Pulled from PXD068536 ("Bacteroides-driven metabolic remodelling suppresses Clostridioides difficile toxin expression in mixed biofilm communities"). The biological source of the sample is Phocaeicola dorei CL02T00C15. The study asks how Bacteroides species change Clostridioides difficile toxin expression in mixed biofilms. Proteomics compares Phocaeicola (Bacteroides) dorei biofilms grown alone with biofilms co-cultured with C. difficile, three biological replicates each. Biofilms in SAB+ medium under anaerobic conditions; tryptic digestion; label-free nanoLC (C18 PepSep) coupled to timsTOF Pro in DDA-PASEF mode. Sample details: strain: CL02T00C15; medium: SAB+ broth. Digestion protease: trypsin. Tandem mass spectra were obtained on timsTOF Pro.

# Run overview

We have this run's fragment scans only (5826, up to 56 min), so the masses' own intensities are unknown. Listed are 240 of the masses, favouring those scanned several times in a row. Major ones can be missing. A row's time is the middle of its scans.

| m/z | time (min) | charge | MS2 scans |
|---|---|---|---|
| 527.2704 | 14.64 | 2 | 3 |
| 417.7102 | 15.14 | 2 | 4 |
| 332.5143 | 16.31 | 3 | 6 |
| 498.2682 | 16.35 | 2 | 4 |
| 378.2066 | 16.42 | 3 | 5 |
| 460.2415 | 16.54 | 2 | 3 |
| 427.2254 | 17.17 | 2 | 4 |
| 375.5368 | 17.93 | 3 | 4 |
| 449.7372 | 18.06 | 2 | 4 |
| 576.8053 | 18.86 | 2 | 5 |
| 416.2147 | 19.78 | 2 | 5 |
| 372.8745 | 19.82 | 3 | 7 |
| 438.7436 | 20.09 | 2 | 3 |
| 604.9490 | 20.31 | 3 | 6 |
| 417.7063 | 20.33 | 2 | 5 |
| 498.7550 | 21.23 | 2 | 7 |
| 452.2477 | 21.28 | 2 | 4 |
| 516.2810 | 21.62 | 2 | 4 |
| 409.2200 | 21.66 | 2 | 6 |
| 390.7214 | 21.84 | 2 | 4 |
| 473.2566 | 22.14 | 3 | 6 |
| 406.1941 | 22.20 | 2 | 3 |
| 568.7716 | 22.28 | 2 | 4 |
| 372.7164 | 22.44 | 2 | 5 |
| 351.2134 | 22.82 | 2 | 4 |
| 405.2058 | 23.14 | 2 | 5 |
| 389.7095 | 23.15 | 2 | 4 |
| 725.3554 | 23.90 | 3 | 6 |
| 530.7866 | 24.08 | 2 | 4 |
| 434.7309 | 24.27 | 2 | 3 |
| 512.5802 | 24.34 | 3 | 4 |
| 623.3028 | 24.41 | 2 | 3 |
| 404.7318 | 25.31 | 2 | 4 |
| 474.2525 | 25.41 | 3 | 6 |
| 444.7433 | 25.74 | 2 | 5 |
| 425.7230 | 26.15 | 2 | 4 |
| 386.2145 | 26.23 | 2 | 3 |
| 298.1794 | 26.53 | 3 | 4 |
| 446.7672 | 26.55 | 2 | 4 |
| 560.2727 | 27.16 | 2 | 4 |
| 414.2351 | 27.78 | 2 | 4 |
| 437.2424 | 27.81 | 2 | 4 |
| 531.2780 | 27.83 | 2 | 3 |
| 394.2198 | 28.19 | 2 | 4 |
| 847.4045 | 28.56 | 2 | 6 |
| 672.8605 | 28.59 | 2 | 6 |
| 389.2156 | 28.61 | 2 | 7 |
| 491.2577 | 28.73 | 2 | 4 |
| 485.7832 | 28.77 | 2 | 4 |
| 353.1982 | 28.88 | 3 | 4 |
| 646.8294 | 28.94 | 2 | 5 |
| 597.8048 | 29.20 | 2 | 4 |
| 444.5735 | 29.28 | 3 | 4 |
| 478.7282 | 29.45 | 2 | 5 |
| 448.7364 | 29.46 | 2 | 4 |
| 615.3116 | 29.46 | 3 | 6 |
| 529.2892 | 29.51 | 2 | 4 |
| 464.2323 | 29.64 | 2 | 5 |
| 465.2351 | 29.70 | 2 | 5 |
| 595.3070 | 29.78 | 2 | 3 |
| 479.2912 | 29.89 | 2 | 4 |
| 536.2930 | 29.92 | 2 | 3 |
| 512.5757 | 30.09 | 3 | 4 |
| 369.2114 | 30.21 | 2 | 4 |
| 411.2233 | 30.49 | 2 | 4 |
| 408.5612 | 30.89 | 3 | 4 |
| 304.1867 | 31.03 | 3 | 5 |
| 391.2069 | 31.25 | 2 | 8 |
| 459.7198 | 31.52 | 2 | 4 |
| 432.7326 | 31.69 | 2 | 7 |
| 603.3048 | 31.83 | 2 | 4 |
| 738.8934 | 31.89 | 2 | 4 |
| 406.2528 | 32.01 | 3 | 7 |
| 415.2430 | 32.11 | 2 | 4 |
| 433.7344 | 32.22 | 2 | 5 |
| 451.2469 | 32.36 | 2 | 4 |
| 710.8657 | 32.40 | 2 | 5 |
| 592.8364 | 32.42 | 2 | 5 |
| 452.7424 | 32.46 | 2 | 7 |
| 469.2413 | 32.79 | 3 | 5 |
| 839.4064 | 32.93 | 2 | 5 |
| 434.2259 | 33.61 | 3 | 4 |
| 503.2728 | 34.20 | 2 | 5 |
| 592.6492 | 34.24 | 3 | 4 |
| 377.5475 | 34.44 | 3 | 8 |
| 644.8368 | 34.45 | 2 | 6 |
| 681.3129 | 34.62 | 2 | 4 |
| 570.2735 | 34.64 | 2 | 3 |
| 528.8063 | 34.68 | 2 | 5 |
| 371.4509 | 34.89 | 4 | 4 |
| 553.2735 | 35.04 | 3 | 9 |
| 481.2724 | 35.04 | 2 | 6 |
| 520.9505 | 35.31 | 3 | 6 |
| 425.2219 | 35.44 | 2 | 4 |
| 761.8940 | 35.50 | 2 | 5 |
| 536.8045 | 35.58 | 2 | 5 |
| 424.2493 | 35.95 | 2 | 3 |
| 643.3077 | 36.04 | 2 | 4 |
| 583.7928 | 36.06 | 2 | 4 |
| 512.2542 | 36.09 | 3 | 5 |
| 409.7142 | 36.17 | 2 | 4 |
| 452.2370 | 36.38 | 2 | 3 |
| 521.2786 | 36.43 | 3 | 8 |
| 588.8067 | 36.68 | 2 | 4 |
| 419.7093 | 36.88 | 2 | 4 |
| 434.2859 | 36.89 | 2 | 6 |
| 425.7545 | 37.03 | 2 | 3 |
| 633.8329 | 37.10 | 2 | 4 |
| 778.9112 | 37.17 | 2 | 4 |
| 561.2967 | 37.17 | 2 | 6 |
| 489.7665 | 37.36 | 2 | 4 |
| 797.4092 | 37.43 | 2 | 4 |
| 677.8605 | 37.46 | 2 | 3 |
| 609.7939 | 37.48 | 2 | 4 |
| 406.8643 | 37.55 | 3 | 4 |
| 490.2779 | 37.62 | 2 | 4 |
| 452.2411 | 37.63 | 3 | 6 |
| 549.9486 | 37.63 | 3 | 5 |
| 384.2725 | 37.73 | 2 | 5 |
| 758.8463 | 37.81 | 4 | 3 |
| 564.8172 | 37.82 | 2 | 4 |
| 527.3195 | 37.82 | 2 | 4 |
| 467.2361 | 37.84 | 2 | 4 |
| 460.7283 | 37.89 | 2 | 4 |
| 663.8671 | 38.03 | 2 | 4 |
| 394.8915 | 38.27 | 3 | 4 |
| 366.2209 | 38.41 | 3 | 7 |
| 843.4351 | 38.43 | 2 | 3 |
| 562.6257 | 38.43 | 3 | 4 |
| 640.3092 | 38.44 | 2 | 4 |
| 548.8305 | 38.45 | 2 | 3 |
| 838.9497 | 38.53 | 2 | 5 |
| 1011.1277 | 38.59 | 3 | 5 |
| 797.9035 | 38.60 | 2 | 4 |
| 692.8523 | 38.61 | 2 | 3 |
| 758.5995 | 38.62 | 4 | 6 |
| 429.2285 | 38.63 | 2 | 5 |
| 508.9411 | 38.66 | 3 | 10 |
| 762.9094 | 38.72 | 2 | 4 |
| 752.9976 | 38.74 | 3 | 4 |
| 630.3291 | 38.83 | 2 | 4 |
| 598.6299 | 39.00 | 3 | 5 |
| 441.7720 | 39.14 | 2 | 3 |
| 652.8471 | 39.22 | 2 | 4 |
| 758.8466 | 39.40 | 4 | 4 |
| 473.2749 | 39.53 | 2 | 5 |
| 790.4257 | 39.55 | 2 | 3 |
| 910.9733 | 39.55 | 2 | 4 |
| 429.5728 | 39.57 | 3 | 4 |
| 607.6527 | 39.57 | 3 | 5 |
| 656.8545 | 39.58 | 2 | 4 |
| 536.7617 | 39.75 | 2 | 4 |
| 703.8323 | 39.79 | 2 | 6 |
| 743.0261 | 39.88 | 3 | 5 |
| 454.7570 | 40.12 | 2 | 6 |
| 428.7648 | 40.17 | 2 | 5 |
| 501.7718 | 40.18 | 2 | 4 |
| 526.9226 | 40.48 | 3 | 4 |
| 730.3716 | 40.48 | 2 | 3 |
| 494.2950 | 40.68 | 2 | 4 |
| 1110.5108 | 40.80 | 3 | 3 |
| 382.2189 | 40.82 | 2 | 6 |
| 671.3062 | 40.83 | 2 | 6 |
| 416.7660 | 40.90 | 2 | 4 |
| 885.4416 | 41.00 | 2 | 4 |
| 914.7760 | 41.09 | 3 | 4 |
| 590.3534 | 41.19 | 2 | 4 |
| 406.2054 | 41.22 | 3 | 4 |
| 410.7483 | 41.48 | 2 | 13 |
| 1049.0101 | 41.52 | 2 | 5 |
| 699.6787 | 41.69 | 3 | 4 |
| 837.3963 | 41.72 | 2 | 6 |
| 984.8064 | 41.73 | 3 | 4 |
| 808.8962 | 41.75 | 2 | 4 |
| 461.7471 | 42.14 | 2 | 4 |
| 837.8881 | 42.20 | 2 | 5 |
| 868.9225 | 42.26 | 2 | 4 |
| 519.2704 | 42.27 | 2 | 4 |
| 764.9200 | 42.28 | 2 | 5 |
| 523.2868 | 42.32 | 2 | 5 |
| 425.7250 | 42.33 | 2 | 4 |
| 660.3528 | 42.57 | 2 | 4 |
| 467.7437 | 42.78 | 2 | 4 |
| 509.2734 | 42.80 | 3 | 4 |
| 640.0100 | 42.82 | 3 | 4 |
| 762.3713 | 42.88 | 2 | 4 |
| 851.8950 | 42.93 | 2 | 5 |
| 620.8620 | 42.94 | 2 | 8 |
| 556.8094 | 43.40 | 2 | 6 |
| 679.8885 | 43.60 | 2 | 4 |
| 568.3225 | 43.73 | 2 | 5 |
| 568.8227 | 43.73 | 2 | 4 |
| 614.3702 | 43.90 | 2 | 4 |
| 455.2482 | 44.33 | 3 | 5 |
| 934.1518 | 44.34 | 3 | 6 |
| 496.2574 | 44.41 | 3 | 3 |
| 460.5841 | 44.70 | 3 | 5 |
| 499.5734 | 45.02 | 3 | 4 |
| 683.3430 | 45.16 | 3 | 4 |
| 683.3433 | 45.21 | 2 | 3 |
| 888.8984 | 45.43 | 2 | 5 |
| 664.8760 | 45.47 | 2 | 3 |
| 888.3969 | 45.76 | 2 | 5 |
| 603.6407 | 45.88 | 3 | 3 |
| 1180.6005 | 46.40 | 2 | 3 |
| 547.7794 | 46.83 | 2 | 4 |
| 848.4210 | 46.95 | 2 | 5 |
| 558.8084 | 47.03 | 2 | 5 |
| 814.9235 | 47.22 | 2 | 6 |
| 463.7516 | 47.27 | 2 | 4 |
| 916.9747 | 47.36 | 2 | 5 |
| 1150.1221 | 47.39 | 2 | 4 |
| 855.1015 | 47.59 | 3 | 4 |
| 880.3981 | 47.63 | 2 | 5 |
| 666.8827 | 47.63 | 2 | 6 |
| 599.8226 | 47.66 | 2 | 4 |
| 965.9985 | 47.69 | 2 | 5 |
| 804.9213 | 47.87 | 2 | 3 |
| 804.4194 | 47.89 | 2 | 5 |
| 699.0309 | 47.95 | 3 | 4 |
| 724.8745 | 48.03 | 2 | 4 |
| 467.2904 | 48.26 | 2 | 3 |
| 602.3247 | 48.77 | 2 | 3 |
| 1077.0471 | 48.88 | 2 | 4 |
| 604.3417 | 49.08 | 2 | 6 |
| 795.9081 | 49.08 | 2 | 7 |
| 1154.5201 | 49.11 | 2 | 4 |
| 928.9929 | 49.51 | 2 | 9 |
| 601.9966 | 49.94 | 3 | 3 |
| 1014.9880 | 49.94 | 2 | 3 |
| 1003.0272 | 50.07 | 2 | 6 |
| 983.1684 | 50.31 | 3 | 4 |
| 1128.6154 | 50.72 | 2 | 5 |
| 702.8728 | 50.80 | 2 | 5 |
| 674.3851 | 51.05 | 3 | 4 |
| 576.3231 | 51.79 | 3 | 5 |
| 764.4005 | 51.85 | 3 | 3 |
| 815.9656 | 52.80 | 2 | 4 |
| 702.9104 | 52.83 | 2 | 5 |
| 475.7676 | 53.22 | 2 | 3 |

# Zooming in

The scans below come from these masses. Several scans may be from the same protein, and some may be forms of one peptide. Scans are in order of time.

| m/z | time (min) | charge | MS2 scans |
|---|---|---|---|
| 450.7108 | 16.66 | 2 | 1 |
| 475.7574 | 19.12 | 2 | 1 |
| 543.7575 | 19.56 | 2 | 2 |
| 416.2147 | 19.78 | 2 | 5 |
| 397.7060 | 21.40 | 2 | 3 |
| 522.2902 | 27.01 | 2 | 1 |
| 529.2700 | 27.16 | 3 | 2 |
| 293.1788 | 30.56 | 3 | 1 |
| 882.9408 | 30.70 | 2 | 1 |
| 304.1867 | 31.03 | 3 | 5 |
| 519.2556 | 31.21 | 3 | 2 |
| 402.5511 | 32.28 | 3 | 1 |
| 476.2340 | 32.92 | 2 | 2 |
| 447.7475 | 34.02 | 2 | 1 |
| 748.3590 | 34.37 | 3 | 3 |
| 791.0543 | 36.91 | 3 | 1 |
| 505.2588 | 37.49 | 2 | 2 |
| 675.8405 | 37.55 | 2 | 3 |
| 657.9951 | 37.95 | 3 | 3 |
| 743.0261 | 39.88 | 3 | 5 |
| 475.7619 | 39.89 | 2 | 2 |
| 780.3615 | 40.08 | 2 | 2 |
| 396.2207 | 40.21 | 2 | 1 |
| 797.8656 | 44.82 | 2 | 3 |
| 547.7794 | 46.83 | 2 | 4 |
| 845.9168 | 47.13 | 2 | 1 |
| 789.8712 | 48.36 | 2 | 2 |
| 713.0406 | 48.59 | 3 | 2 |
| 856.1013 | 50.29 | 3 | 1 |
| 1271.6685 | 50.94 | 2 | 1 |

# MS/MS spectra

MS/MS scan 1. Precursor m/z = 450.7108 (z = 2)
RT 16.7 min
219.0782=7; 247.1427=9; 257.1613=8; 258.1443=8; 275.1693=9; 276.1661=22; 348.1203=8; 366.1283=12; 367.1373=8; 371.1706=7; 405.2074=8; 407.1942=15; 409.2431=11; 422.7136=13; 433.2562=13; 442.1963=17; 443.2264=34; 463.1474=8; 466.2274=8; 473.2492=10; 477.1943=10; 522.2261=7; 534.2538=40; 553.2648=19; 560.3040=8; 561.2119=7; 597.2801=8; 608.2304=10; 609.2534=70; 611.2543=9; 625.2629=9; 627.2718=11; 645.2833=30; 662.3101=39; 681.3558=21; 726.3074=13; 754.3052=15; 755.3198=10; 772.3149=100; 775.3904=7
Annotated peaks:
258.14 y2-H2O
348.12 internal YSD-H2O
366.13 internal YSD
407.19 y3
442.20 prec-NH3²⁺
463.15 internal SDME
477.19 b4-NH3
522.23 y4
608.23 b5-NH3
609.25 y5
625.26 b5
726.31 a6
754.31 b6
772.31 y6
Peptide matches: {"KYSDMEK": "confident"}

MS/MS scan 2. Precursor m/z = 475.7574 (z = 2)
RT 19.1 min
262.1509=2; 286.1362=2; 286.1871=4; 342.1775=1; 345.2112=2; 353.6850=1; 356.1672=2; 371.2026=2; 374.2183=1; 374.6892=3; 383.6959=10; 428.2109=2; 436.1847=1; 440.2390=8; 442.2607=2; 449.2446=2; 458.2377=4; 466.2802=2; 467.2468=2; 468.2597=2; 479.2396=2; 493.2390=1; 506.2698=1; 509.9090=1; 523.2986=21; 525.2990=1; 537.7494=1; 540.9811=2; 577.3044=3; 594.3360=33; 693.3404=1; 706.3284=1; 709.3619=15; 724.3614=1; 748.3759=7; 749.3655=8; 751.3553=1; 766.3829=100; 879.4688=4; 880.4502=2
Annotated peaks:
262.15 y4²⁺
286.19 y2-NH3
374.69 y7-H2O²⁺
383.70 y7²⁺
428.21 b5
440.24 y8²⁺
466.28 y3
467.25 prec-NH3²⁺
506.27 y4-NH3
523.30 y4
577.30 y5-NH3
594.34 y5
709.36 y6
748.38 y7-H2O
749.37 y7-NH3
766.38 y7
879.47 y8
Peptide matches: {"AIGDAGYKR": "confident"}

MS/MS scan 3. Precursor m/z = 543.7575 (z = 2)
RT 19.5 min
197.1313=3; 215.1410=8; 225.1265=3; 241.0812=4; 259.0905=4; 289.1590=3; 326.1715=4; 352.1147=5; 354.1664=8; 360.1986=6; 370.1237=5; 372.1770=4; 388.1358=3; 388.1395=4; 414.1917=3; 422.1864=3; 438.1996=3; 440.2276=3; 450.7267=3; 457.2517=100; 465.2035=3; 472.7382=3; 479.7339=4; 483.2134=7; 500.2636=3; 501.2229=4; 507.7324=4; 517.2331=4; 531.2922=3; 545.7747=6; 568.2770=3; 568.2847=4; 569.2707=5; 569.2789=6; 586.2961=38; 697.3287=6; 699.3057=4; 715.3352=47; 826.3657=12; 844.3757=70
Annotated peaks:
215.14 a2
225.13 b2-H2O
241.08 internal EE-H2O
259.09 internal EE
289.16 y2
354.17 b3-H2O
360.20 y3
370.12 internal EEE-H2O
372.18 b3
388.14 internal EEE
440.23 y4-NH3
457.25 y4
483.21 b4-H2O
501.22 b4
568.28 y5-H2O
569.27 y5-NH3
586.30 y5
697.33 y6-H2O
715.34 y6
826.37 y7-H2O
844.38 y7
Peptide matches: {"EIEEEPANR": "confident"}

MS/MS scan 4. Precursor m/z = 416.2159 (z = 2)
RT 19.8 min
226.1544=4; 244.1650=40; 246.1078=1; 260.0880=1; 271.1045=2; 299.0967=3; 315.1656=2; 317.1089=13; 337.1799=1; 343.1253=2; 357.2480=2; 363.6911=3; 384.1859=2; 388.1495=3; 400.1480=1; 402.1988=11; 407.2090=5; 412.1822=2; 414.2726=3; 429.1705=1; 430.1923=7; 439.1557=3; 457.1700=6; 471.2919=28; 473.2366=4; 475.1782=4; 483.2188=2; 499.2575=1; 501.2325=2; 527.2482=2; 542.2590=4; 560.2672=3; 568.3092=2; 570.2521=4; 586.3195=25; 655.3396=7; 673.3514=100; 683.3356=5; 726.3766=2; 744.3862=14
Annotated peaks:
226.15 y2-H2O
244.17 y2
407.21 prec-H2O²⁺
473.24 b4
570.25 b5-H2O
Peptide matches: {"LLMDDPK": "doubtful"}

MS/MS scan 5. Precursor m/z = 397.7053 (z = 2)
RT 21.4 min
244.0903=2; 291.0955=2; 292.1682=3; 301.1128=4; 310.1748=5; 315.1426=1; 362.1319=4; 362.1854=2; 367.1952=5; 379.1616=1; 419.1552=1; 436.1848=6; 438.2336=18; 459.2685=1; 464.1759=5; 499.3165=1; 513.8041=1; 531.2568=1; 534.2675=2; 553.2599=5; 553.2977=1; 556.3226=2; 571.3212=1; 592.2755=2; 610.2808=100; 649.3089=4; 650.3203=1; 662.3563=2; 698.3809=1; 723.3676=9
Relative to scan 2, the neutral mass is about 156.10 Da lighter. Shifted by that mass: that scan's y3 to 310.17 (y2 here), y4 to 367.20 (y3 here), y5 to 438.23 (y4 here), y6 to 553.26 (y5 here), y7 to 610.28 (y6 here).
Annotated peaks:
244.09 internal GDA
301.11 internal GDAG
310.17 y2
362.19 y7²⁺
367.20 y3
438.23 y4
553.26 y5
592.28 y6-H2O
610.28 y6
723.37 y7
Peptide matches: {"AIGDAGYK": "confident"}

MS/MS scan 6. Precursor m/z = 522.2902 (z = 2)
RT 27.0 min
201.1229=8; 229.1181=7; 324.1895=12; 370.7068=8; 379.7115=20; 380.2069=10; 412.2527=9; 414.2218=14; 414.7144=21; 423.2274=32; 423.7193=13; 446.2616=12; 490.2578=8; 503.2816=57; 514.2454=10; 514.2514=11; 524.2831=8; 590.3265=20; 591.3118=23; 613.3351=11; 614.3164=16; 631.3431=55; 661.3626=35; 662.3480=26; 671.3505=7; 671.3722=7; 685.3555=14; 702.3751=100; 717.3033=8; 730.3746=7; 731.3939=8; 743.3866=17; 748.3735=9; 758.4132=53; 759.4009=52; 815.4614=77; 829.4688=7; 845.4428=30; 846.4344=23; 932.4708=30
Annotated peaks:
201.12 a2
229.12 b2
324.19 b3-H2O
412.25 internal VLAQ
446.26 y4
503.28 y5
613.34 y6-H2O
614.32 y6-NH3
631.34 y6
685.36 y7-NH3
702.38 y7
815.46 y8
Peptide matches: {"EVLAQGGIEK": "confident"}

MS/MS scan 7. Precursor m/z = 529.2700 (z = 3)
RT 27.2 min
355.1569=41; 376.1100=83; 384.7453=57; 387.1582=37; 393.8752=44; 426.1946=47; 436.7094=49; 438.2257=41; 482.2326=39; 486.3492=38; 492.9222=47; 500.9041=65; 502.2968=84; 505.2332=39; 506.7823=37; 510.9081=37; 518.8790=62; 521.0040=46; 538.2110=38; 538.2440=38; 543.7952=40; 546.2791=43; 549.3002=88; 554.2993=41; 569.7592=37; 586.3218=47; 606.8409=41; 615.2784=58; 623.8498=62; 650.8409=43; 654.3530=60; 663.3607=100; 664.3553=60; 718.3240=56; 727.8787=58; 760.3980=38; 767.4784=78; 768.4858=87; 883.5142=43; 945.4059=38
Annotated peaks: none
Peptide matches: no peptide assigned

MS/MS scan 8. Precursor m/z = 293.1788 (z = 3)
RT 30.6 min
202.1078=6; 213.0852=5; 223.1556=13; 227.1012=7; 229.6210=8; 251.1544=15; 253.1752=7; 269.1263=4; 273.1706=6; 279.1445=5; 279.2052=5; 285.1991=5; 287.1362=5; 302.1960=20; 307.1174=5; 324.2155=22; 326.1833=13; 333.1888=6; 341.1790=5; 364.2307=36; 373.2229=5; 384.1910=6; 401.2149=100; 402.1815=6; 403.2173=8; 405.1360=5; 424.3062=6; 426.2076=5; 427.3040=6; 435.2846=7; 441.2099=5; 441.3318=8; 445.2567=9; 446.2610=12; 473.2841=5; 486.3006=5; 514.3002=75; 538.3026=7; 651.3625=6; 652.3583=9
Annotated peaks:
227.10 internal PE
287.14 y2-NH3
326.18 y5²⁺
364.23 b3
384.19 y3-NH3
401.21 y3
514.30 y4
651.36 y5
Peptide matches: {"LLHIPER": "fairly confident"}

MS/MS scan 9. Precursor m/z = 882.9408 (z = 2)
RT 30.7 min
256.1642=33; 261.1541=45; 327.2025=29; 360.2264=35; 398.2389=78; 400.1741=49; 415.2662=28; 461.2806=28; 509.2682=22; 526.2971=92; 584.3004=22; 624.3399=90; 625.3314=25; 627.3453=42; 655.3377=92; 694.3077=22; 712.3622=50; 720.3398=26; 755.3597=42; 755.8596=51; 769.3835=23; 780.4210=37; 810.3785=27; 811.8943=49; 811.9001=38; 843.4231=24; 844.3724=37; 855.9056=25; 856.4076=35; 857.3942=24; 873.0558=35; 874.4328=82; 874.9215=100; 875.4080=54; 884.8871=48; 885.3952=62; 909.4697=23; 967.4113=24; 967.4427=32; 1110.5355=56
Annotated peaks:
256.16 b3
261.15 y2
327.20 b4
360.23 y3
398.24 b5
509.27 b6-NH3
526.30 b6
624.34 y5
627.35 a7
655.34 b7
712.36 b8
755.36 y15²⁺
755.86 y15²⁺ isotope
769.38 b9
780.42 y7
811.90 y16²⁺
856.41 b10
874.43 prec-NH3²⁺
909.47 y8
967.44 b11-H2O
1110.54 y11
Peptide matches: {"AAIAAQEGGSEGVYTVNK": "confident"}

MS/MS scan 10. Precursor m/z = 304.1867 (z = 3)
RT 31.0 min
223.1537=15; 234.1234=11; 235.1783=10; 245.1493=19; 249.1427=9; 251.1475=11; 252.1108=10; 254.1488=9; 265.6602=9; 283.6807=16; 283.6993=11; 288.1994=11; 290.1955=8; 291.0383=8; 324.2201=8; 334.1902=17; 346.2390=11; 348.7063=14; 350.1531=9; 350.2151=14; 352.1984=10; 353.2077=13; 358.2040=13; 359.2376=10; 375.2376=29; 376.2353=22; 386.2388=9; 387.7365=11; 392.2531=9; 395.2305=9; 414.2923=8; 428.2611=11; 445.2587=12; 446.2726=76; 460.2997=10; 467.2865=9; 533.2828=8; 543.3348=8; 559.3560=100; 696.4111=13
Annotated peaks:
288.20 y2
334.19 b3-H2O
348.71 y6²⁺
352.20 b3
358.20 y3-NH3
375.24 y3
428.26 y4-H2O
446.27 y4
559.36 y5
696.41 y6
Peptide matches: {"TLHLASIR": "confident"}

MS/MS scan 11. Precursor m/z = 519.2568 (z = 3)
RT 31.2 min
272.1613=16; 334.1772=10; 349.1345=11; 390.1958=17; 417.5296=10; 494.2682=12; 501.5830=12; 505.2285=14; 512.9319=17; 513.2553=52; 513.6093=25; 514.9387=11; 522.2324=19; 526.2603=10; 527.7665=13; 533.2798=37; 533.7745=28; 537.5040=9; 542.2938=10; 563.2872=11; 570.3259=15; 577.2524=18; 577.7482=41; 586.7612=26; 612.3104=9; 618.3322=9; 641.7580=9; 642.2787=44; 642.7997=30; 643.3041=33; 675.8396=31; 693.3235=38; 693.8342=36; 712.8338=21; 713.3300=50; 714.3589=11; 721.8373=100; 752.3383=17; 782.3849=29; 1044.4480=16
Annotated peaks:
272.16 b3
390.20 y4
505.23 y5
513.26 prec-H2O³⁺
522.23 y9²⁺
526.26 b9²⁺
577.25 y10-H2O²⁺
577.75 y10-NH3²⁺
642.28 y6
642.80 y11²⁺
643.30 y11²⁺ isotope
693.32 y12²⁺
712.83 y13-H2O²⁺
713.33 y13-NH3²⁺
721.84 y13²⁺
752.34 y7-H2O
Peptide matches: {"LGTLQSWQHDGGEK": "confident"}

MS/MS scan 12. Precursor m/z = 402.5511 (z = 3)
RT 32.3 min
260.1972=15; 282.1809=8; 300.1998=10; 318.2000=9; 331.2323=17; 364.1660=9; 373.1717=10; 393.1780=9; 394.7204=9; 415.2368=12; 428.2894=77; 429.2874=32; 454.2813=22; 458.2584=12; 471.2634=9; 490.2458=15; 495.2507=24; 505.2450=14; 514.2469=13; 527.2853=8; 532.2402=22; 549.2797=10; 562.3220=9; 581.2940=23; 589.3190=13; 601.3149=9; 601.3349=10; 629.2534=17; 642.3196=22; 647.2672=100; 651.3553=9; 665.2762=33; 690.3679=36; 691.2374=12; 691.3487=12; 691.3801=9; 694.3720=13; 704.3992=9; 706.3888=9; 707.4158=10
Annotated peaks:
260.20 y2
282.18 internal IPA
331.23 y3
373.17 internal KED
428.29 y4
532.24 b4-H2O
647.27 b5-H2O
665.28 b5
Peptide matches: {"EYKEDIPALK": "fairly confident"}

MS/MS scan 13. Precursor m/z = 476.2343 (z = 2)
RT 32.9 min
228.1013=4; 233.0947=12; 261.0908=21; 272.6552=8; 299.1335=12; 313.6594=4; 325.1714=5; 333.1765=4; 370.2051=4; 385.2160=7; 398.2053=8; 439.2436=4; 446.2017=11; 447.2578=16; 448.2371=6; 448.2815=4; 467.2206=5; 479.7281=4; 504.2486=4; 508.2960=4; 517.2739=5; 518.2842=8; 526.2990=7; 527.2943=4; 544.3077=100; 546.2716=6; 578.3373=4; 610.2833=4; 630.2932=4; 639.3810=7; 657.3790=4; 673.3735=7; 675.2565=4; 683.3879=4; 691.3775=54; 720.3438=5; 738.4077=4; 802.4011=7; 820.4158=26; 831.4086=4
Annotated peaks:
233.09 a2
261.09 b2
272.66 y5²⁺
299.13 internal PSN
398.21 internal PSNV
446.20 internal FPSN
447.26 y4
467.22 prec-H2O²⁺
526.30 y5-H2O
544.31 y5
673.37 y6-H2O
691.38 y6
802.40 y7-H2O
820.42 y7
Peptide matches: {"MEFPSNVK": "confident"}

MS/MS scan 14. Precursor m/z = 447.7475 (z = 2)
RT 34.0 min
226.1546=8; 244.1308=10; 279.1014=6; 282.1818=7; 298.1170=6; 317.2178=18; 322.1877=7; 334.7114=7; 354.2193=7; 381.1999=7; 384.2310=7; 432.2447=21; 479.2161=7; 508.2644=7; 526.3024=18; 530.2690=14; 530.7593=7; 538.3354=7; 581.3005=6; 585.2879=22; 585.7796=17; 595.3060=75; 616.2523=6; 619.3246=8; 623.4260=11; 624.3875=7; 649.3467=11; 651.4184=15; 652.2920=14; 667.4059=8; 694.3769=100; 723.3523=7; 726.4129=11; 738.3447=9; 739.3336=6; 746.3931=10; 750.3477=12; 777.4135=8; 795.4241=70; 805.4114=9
Annotated peaks:
282.18 b3-H2O
317.22 y3
432.24 y4
479.22 internal TVYD
595.31 y5
694.38 y6
777.41 y7-H2O
795.42 y7
Peptide matches: {"VTVYDLGK": "confident"}

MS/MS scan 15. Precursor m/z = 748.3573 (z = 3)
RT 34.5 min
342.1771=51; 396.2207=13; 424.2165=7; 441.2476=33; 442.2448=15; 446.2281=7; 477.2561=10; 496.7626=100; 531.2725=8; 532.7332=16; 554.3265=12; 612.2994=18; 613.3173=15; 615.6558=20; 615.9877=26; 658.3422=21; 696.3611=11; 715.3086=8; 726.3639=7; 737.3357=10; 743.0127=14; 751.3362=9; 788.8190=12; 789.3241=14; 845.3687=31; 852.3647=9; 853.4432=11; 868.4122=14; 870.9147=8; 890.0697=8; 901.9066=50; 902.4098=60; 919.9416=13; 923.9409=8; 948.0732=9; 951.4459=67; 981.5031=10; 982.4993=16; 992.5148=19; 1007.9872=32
Annotated peaks:
342.18 b3
424.22 b4-NH3
441.25 b4
446.23 y4
532.73 y9²⁺
554.33 b5
715.31 y13²⁺
788.82 y14²⁺
789.32 y14²⁺ isotope
845.37 y15²⁺
853.44 b8-H2O
901.91 y16²⁺
902.41 y16²⁺ isotope
951.45 y17²⁺
1007.99 y18²⁺
Peptide matches: {"NNIVLLM[+15.9949]GHGNPDENYNANK": "fairly confident"}

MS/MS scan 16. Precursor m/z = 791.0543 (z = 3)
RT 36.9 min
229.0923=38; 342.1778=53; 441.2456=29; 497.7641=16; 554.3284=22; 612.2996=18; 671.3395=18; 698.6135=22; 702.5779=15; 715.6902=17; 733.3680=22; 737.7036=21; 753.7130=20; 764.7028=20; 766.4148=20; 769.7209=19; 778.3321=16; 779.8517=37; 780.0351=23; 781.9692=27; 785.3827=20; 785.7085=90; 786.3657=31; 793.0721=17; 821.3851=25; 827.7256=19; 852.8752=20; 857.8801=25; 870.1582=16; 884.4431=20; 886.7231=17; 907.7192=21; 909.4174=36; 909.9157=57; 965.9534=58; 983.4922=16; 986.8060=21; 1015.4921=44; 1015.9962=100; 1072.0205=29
Compared with scan 15, the neutral mass is about 128.09 Da heavier. The peaks in common include scan 15's b3, b4 and b5. Shifted by that mass, divided by the ion's charge: that scan's y14²⁺ to 852.88 (y15²⁺ here), y15²⁺ to 909.42 (y16²⁺ here), y16²⁺ to 965.95 (y17²⁺ here), y17²⁺ to 1015.49 (y18²⁺ here), y18²⁺ to 1072.02 (y19²⁺ here).
Annotated peaks:
229.09 b2
342.18 b3
441.25 b4
554.33 b5
769.72 prec-CH4SO³⁺
785.38 prec-NH3³⁺
852.88 y15²⁺
909.42 y16²⁺
909.92 y16²⁺ isotope
965.95 y17²⁺
983.49 y18-CH4SO²⁺
1015.49 y18²⁺
1016.00 y18²⁺ isotope
1072.02 y19²⁺
Peptide matches: {"NNIVLLM[+15.9949]GHGNPDENYNANKK": "fairly confident"}

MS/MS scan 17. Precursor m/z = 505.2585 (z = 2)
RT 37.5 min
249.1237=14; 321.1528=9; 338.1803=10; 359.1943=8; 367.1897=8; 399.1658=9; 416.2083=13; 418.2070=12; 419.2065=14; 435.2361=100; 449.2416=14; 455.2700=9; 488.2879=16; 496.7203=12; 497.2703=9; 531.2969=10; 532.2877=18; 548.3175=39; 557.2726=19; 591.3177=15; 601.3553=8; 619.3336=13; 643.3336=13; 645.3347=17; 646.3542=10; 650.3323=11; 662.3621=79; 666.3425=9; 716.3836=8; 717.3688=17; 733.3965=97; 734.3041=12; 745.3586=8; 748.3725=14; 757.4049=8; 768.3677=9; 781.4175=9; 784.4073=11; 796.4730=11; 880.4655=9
Annotated peaks:
249.12 a2
321.15 y2-NH3
338.18 y2
418.21 y3-NH3
435.24 y3
531.30 y4-NH3
548.32 y4
557.27 b5-H2O
645.33 y5-NH3
662.36 y5
733.40 y6
880.47 y7
Peptide matches: {"EFANLPYR": "confident"}

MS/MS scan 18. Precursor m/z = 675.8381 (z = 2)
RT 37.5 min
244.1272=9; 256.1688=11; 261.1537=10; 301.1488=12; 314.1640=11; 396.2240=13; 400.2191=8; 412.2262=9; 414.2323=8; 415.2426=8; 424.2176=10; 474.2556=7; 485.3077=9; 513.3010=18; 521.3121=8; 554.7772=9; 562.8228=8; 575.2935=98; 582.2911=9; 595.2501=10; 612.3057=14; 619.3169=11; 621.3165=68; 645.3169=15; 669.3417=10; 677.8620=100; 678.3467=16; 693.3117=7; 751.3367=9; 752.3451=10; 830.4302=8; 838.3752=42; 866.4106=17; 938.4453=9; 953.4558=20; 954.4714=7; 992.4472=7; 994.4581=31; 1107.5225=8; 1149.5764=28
Annotated peaks:
244.13 b3
396.22 b5-H2O
414.23 b5
485.31 a6
513.30 b6
595.25 y5
751.34 y7
838.38 y8
994.46 y10
Peptide matches: {"SGVLGVSGVSSDMR": "fairly confident"}

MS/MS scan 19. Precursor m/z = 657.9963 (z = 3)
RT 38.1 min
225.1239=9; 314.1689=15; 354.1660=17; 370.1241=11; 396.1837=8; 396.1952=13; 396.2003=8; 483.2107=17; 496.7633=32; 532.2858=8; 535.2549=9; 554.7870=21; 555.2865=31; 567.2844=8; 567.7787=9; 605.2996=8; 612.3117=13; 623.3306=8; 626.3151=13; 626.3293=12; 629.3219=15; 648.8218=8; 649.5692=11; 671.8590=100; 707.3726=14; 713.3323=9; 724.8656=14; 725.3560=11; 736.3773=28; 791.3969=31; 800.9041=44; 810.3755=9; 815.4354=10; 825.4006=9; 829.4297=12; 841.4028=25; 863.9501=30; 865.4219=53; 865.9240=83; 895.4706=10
Annotated peaks:
225.12 b2-H2O
354.17 b3-H2O
396.20 y7²⁺
483.21 b4-H2O
623.33 y11²⁺
671.86 y12²⁺
736.38 y13²⁺
791.40 y7
800.90 y14²⁺
865.42 y15²⁺
865.92 y15²⁺ isotope
Peptide matches: {"EIEEEPANRIPVEGFDK": "fairly confident"}

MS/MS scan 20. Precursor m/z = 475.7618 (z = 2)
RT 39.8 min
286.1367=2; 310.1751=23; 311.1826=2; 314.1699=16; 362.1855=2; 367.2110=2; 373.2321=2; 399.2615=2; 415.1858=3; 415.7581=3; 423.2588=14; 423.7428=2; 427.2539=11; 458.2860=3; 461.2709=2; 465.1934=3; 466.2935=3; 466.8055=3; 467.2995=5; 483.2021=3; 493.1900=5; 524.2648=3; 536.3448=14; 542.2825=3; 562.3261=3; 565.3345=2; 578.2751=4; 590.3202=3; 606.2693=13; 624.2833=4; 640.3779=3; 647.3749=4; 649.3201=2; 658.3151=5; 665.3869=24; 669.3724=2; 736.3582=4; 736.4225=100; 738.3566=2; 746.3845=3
Annotated peaks:
286.14 b3
310.18 y2
314.17 internal AEI
415.19 b4
423.26 y3
427.25 internal AEIL
536.34 y4
647.37 y5-H2O
665.39 y5
736.42 y6
Peptide matches: {"DVAEILYK": "confident"}

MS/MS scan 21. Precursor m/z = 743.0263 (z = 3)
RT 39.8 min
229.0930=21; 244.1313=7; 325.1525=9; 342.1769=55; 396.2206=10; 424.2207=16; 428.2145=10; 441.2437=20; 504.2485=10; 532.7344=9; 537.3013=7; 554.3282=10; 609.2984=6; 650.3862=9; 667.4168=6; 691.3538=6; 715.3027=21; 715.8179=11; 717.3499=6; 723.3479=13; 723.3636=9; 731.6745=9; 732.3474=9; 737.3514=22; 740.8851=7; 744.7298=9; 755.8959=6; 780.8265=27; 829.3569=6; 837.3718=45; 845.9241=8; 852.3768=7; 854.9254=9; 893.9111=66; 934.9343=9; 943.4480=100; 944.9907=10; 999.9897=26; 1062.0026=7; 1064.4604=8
Against scan 15, the neutral mass is about 15.99 Da lighter. Recurring here: that scan's b3, b4, b5, y9²⁺ and y13²⁺. Moved by the same mass, divided by the ion's charge: scan 15's y14²⁺ to 780.83, y15²⁺ to 837.37, y16²⁺ to 893.91, y17²⁺ to 943.45, y18²⁺ to 999.99.
Annotated peaks:
229.09 b2
244.13 y2-NH3
325.15 b3-NH3
342.18 b3
424.22 b4-NH3
441.24 b4
532.73 y9²⁺
537.30 b5-NH3
554.33 b5
609.30 y5
650.39 b6-NH3
667.42 b6
715.30 y13²⁺
723.35 y6
737.35 prec-NH3³⁺
780.83 y14²⁺
837.37 y15²⁺
852.38 y7
893.91 y16²⁺
934.93 y17-NH3²⁺
943.45 y17²⁺
999.99 y18²⁺
1064.46 y9
Peptide matches: {"NNIVLLMGHGNPDENYNANK": "confident"}

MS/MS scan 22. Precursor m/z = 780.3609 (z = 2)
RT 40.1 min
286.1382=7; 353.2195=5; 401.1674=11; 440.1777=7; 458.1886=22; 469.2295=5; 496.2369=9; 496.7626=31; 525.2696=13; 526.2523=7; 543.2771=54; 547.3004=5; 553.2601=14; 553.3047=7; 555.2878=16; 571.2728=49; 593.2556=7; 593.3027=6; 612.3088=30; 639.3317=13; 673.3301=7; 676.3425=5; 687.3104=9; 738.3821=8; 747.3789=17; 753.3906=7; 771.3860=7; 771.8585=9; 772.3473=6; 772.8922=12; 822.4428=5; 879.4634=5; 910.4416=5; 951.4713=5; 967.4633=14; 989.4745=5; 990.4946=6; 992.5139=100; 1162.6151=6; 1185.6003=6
Annotated peaks:
547.30 y4
593.26 b5
676.34 y5
687.31 y11²⁺
747.38 y6
910.44 y7
967.46 y8
Peptide matches: {"VSYNEGYAEQMLR": "fairly confident"}

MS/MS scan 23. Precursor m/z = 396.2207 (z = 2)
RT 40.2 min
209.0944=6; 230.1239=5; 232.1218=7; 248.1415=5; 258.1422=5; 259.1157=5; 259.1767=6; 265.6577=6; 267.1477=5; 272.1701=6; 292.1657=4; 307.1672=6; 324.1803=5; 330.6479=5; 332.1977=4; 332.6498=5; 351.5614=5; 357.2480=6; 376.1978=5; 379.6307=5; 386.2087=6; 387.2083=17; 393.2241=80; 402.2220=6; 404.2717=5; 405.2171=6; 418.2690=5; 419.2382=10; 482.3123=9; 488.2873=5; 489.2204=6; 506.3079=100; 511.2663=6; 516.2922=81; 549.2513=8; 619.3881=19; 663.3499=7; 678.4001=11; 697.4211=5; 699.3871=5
Annotated peaks:
258.14 a3
332.20 internal IFA
376.20 y3-NH3
393.22 y3
506.31 y4
619.39 y5
Peptide matches: {"DGLIFAR": "fairly confident"}

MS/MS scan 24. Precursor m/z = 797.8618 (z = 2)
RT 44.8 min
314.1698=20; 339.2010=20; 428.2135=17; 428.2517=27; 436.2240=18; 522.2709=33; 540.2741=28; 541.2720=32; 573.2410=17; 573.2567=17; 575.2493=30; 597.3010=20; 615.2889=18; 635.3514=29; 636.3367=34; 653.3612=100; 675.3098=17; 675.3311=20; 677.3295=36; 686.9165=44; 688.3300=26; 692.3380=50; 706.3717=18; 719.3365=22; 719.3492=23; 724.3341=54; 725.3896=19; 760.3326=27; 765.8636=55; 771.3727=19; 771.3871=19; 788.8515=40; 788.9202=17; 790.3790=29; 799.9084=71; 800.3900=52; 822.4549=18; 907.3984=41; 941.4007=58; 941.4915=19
Annotated peaks:
575.25 b5
597.30 y5
688.33 b6
724.33 y12²⁺
765.86 prec-CH4SO²⁺
788.85 prec-H2O²⁺
907.40 y7
Peptide matches: {"FPNTDIYM[+15.9949]SFTSR": "fairly confident"}

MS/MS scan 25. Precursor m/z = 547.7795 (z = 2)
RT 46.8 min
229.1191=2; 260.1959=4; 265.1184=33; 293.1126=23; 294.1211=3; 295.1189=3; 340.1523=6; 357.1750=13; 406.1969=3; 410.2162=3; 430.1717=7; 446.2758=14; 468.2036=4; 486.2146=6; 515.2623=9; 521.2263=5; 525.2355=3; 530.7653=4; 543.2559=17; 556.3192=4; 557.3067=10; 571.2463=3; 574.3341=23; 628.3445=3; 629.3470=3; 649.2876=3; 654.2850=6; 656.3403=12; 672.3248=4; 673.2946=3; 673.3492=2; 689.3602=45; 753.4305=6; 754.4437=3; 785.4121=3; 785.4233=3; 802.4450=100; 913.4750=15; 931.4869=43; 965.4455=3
Annotated peaks:
229.12 internal LD
260.20 y2
265.12 a2
293.11 b2
357.18 internal LDQ
406.20 b3
430.17 internal DQW
446.28 y3
521.23 b4
543.26 internal LDQW
557.31 y4-NH3
574.33 y4
649.29 b5
689.36 y5
785.42 y6-NH3
802.45 y6
913.48 y7-H2O
931.49 y7
Peptide matches: {"YELDQWLK": "confident"}

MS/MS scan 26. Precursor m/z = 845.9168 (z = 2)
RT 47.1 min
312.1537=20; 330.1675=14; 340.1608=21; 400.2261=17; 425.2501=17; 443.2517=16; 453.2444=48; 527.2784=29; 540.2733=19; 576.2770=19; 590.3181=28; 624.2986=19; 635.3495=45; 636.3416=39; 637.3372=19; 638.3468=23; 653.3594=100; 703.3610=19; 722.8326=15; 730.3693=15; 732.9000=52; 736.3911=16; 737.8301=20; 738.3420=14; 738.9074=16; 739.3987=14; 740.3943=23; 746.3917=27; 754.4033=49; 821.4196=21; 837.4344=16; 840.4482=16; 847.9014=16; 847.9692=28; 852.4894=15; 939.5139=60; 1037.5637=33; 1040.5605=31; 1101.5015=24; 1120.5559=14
Annotated peaks:
312.15 b3-H2O
330.17 b3
443.25 b4
590.32 b5
1101.50 y10
Peptide matches: {"DTILFEQPLDAADDK": "doubtful"}

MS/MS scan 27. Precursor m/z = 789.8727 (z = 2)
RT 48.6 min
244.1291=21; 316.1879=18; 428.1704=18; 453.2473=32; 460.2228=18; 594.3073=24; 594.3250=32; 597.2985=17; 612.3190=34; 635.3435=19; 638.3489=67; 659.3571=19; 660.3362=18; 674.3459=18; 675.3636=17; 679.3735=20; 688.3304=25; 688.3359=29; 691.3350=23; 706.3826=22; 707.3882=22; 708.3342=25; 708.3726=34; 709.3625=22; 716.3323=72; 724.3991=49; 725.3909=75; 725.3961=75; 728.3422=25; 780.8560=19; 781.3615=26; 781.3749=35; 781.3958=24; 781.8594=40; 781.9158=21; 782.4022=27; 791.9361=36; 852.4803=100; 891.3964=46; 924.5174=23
Relative to scan 24, this peptide measures about 15.98 Da lighter. Shared peaks include scan 24's b6 and y5. Moved by the same mass, divided by the ion's charge: scan 24's y12²⁺ to 716.33.
Annotated peaks:
460.22 b4
597.30 y5
660.34 a6
688.33 b6
716.33 y12²⁺
728.34 y6
780.86 prec-H2O²⁺
781.36 prec-NH3²⁺
781.86 prec-NH3²⁺ isotope
891.40 y7
Peptide matches: {"FPNTDIYMSFTSR": "fairly confident"}

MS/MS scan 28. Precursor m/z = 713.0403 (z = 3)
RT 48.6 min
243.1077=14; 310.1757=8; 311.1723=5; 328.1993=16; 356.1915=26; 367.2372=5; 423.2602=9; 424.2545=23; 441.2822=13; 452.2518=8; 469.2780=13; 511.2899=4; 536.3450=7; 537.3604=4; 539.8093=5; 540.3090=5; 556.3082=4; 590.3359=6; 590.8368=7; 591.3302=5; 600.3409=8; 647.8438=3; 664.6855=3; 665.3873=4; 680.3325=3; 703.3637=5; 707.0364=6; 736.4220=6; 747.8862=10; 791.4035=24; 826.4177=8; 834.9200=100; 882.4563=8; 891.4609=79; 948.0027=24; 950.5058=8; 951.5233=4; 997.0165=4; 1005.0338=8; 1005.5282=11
Relative to scan 20, this peptide measures about 1186.59 Da heavier. Recurring here: that scan's y2, y3, y4, y5 and y6.
Annotated peaks:
243.11 b3
310.18 y2
328.20 a4
356.19 b4
423.26 y3
441.28 a5
452.25 b5-NH3
469.28 b5
536.35 y4
539.81 y9²⁺
540.31 y9²⁺ isotope
556.31 b6
590.34 y10²⁺
590.84 y10²⁺ isotope
647.84 y11²⁺
665.39 y5
703.36 y12-H2O²⁺
707.04 prec-H2O³⁺
736.42 y6
747.89 y13²⁺
791.40 y14²⁺
834.92 y15²⁺
882.46 y16-H2O²⁺
891.46 y16²⁺
948.00 y17²⁺
1005.03 y18²⁺
1005.53 y18²⁺ isotope
Peptide matches: {"GANLLSSAEDTKDVAEILYK": "confident"}

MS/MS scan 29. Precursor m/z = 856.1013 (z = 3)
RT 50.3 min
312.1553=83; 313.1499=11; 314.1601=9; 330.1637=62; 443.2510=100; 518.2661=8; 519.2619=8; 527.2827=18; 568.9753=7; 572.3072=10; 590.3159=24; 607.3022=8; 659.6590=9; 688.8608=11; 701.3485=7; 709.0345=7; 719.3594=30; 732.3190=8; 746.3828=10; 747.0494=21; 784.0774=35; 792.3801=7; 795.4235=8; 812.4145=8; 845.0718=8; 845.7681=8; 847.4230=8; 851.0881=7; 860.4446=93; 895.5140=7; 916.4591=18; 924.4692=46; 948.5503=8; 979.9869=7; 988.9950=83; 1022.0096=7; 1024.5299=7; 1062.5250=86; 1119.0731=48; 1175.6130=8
Annotated peaks:
312.16 b3-H2O
330.16 b3
443.25 b4
572.31 b5-H2O
590.32 b5
688.86 y13-H2O²⁺
701.35 b6-H2O
719.36 b6
746.38 y14-H2O²⁺
784.08 y21³⁺
795.42 y7
847.42 b7
860.44 y16²⁺
924.47 y17²⁺
979.99 y18-H2O²⁺
989.00 y18²⁺
1062.53 y19²⁺
1119.07 y20²⁺
1175.61 y21²⁺
Peptide matches: {"DTILFEQPLDAADDKVTVYDLGK": "fairly confident"}

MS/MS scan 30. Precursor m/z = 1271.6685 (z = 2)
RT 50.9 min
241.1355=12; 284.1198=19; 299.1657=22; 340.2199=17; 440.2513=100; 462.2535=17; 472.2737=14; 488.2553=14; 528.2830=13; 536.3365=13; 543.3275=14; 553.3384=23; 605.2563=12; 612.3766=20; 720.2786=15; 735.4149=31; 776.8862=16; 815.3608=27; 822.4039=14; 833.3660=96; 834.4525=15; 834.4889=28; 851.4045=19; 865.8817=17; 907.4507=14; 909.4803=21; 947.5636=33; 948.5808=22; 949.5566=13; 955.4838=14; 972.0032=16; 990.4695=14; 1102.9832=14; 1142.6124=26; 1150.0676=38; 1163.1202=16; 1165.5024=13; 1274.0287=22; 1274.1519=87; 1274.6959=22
Annotated peaks:
462.25 y4
735.41 b7
907.45 y8
947.56 b9
Peptide matches: {"VAVQSLHVIPGEEYLSLMNTDVK": "tentative"}

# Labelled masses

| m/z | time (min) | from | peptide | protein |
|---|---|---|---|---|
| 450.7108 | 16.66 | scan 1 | KYSDMEK | Heme-binding protein (A0A4R4H8T5) |
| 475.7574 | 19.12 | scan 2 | AIGDAGYKR | Heme-binding protein (A0A4R4H8T5) |
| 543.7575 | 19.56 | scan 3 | EIEEEPANR | Heme-binding protein (A0A4R4H8T5) |
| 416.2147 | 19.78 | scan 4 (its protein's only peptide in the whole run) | LLMDDPK (only a guess) | Aminodeoxychorismate synthase component I (A0A5C6LCC8), if the peptide is right (rests on one peptide) |
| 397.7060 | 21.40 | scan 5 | AIGDAGYK | Heme-binding protein (A0A4R4H8T5) |
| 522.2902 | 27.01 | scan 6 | EVLAQGGIEK | ackA |
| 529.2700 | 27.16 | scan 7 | not assigned | - |
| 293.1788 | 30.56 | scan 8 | LLHIPER | rpsD |
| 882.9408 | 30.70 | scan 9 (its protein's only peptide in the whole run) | AAIAAQEGGSEGVYTVNK | Carboxypeptidase-like regulatory domain-containing protein (A0AB35C400) (rests on one peptide) |
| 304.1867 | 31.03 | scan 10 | TLHLASIR | Histidine decarboxylase (A0A076J249) |
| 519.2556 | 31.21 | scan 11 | LGTLQSWQHDGGEK | Quinoprotein amine dehydrogenase (A0AB35CBF7) |
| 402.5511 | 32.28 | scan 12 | EYKEDIPALK | rplJ |
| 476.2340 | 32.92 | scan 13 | MEFPSNVK | gcvH |
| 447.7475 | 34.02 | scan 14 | VTVYDLGK | Histidine decarboxylase (A0A076J249) |
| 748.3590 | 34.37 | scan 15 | NNIVLLM[+15.9949]GHGNPDENYNANK | Heme-binding protein (A0A4R4H8T5) |
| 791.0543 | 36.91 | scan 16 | NNIVLLM[+15.9949]GHGNPDENYNANKK | Heme-binding protein (A0A4R4H8T5) |
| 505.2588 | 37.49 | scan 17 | EFANLPYR | Dihydrofolate reductase (A0AAX2R0D8) |
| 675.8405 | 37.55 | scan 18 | SGVLGVSGVSSDMR | ackA |
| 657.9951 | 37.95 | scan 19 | EIEEEPANRIPVEGFDK | Heme-binding protein (A0A4R4H8T5) |
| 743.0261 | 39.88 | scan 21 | NNIVLLMGHGNPDENYNANK | Heme-binding protein (A0A4R4H8T5) |
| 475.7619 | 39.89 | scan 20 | DVAEILYK | Heme-binding protein (A0A4R4H8T5) |
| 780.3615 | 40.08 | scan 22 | VSYNEGYAEQMLR | Dihydrofolate reductase (A0AAX2R0D8) |
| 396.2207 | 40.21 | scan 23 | DGLIFAR | Quinoprotein amine dehydrogenase (A0AB35CBF7) |
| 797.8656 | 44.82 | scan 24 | FPNTDIYM[+15.9949]SFTSR | Heme-binding protein (A0A4R4H8T5) |
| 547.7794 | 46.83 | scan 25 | YELDQWLK | Heme-binding protein (A0A4R4H8T5) |
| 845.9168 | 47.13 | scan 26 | DTILFEQPLDAADDK (only a guess) | Histidine decarboxylase (A0A076J249), if the peptide is right |
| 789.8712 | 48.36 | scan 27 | FPNTDIYMSFTSR | Heme-binding protein (A0A4R4H8T5) |
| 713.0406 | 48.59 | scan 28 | GANLLSSAEDTKDVAEILYK | Heme-binding protein (A0A4R4H8T5) |
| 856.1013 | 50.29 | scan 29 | DTILFEQPLDAADDKVTVYDLGK | Histidine decarboxylase (A0A076J249) |
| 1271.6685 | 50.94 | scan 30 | VAVQSLHVIPGEEYLSLMNTDVK (uncertain) | Heme-binding protein (A0A4R4H8T5), if the peptide is right |

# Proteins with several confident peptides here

- Scans 1, 2, 3, 5, 15, 16, 19, 20, 21, 24, 25, 27 and 28: 11 peptides of Heme-binding protein (E1I98_05670, A0A4R4H8T5). These scans cover residues 78-90, 105-121, 160-179, 189-215 and 242-258 of its 398 residues. Scan 30 may belong here too.
- Scans 6 and 18: 2 peptides of Acetate kinase (ackA, A0A076IYA6). These scans cover residues 24-33 and 272-285 of its 398 residues.
- Scans 10, 14 and 29: 3 peptides of Histidine decarboxylase (CE91St7_03630, A0A076J249). These scans cover residues 59-81 and 174-181 of its 202 residues. Scan 26 may belong here too.
- Scans 11 and 23: 2 peptides of Quinoprotein amine dehydrogenase (KSU80_19615, A0AB35CBF7). These scans cover residues 109-122 and 180-186 of its 358 residues.
- Scans 17 and 22: 2 peptides of Dihydrofolate reductase (E1J06_03775, A0AAX2R0D8). These scans cover residues 645-657 and 661-668 of its 670 residues.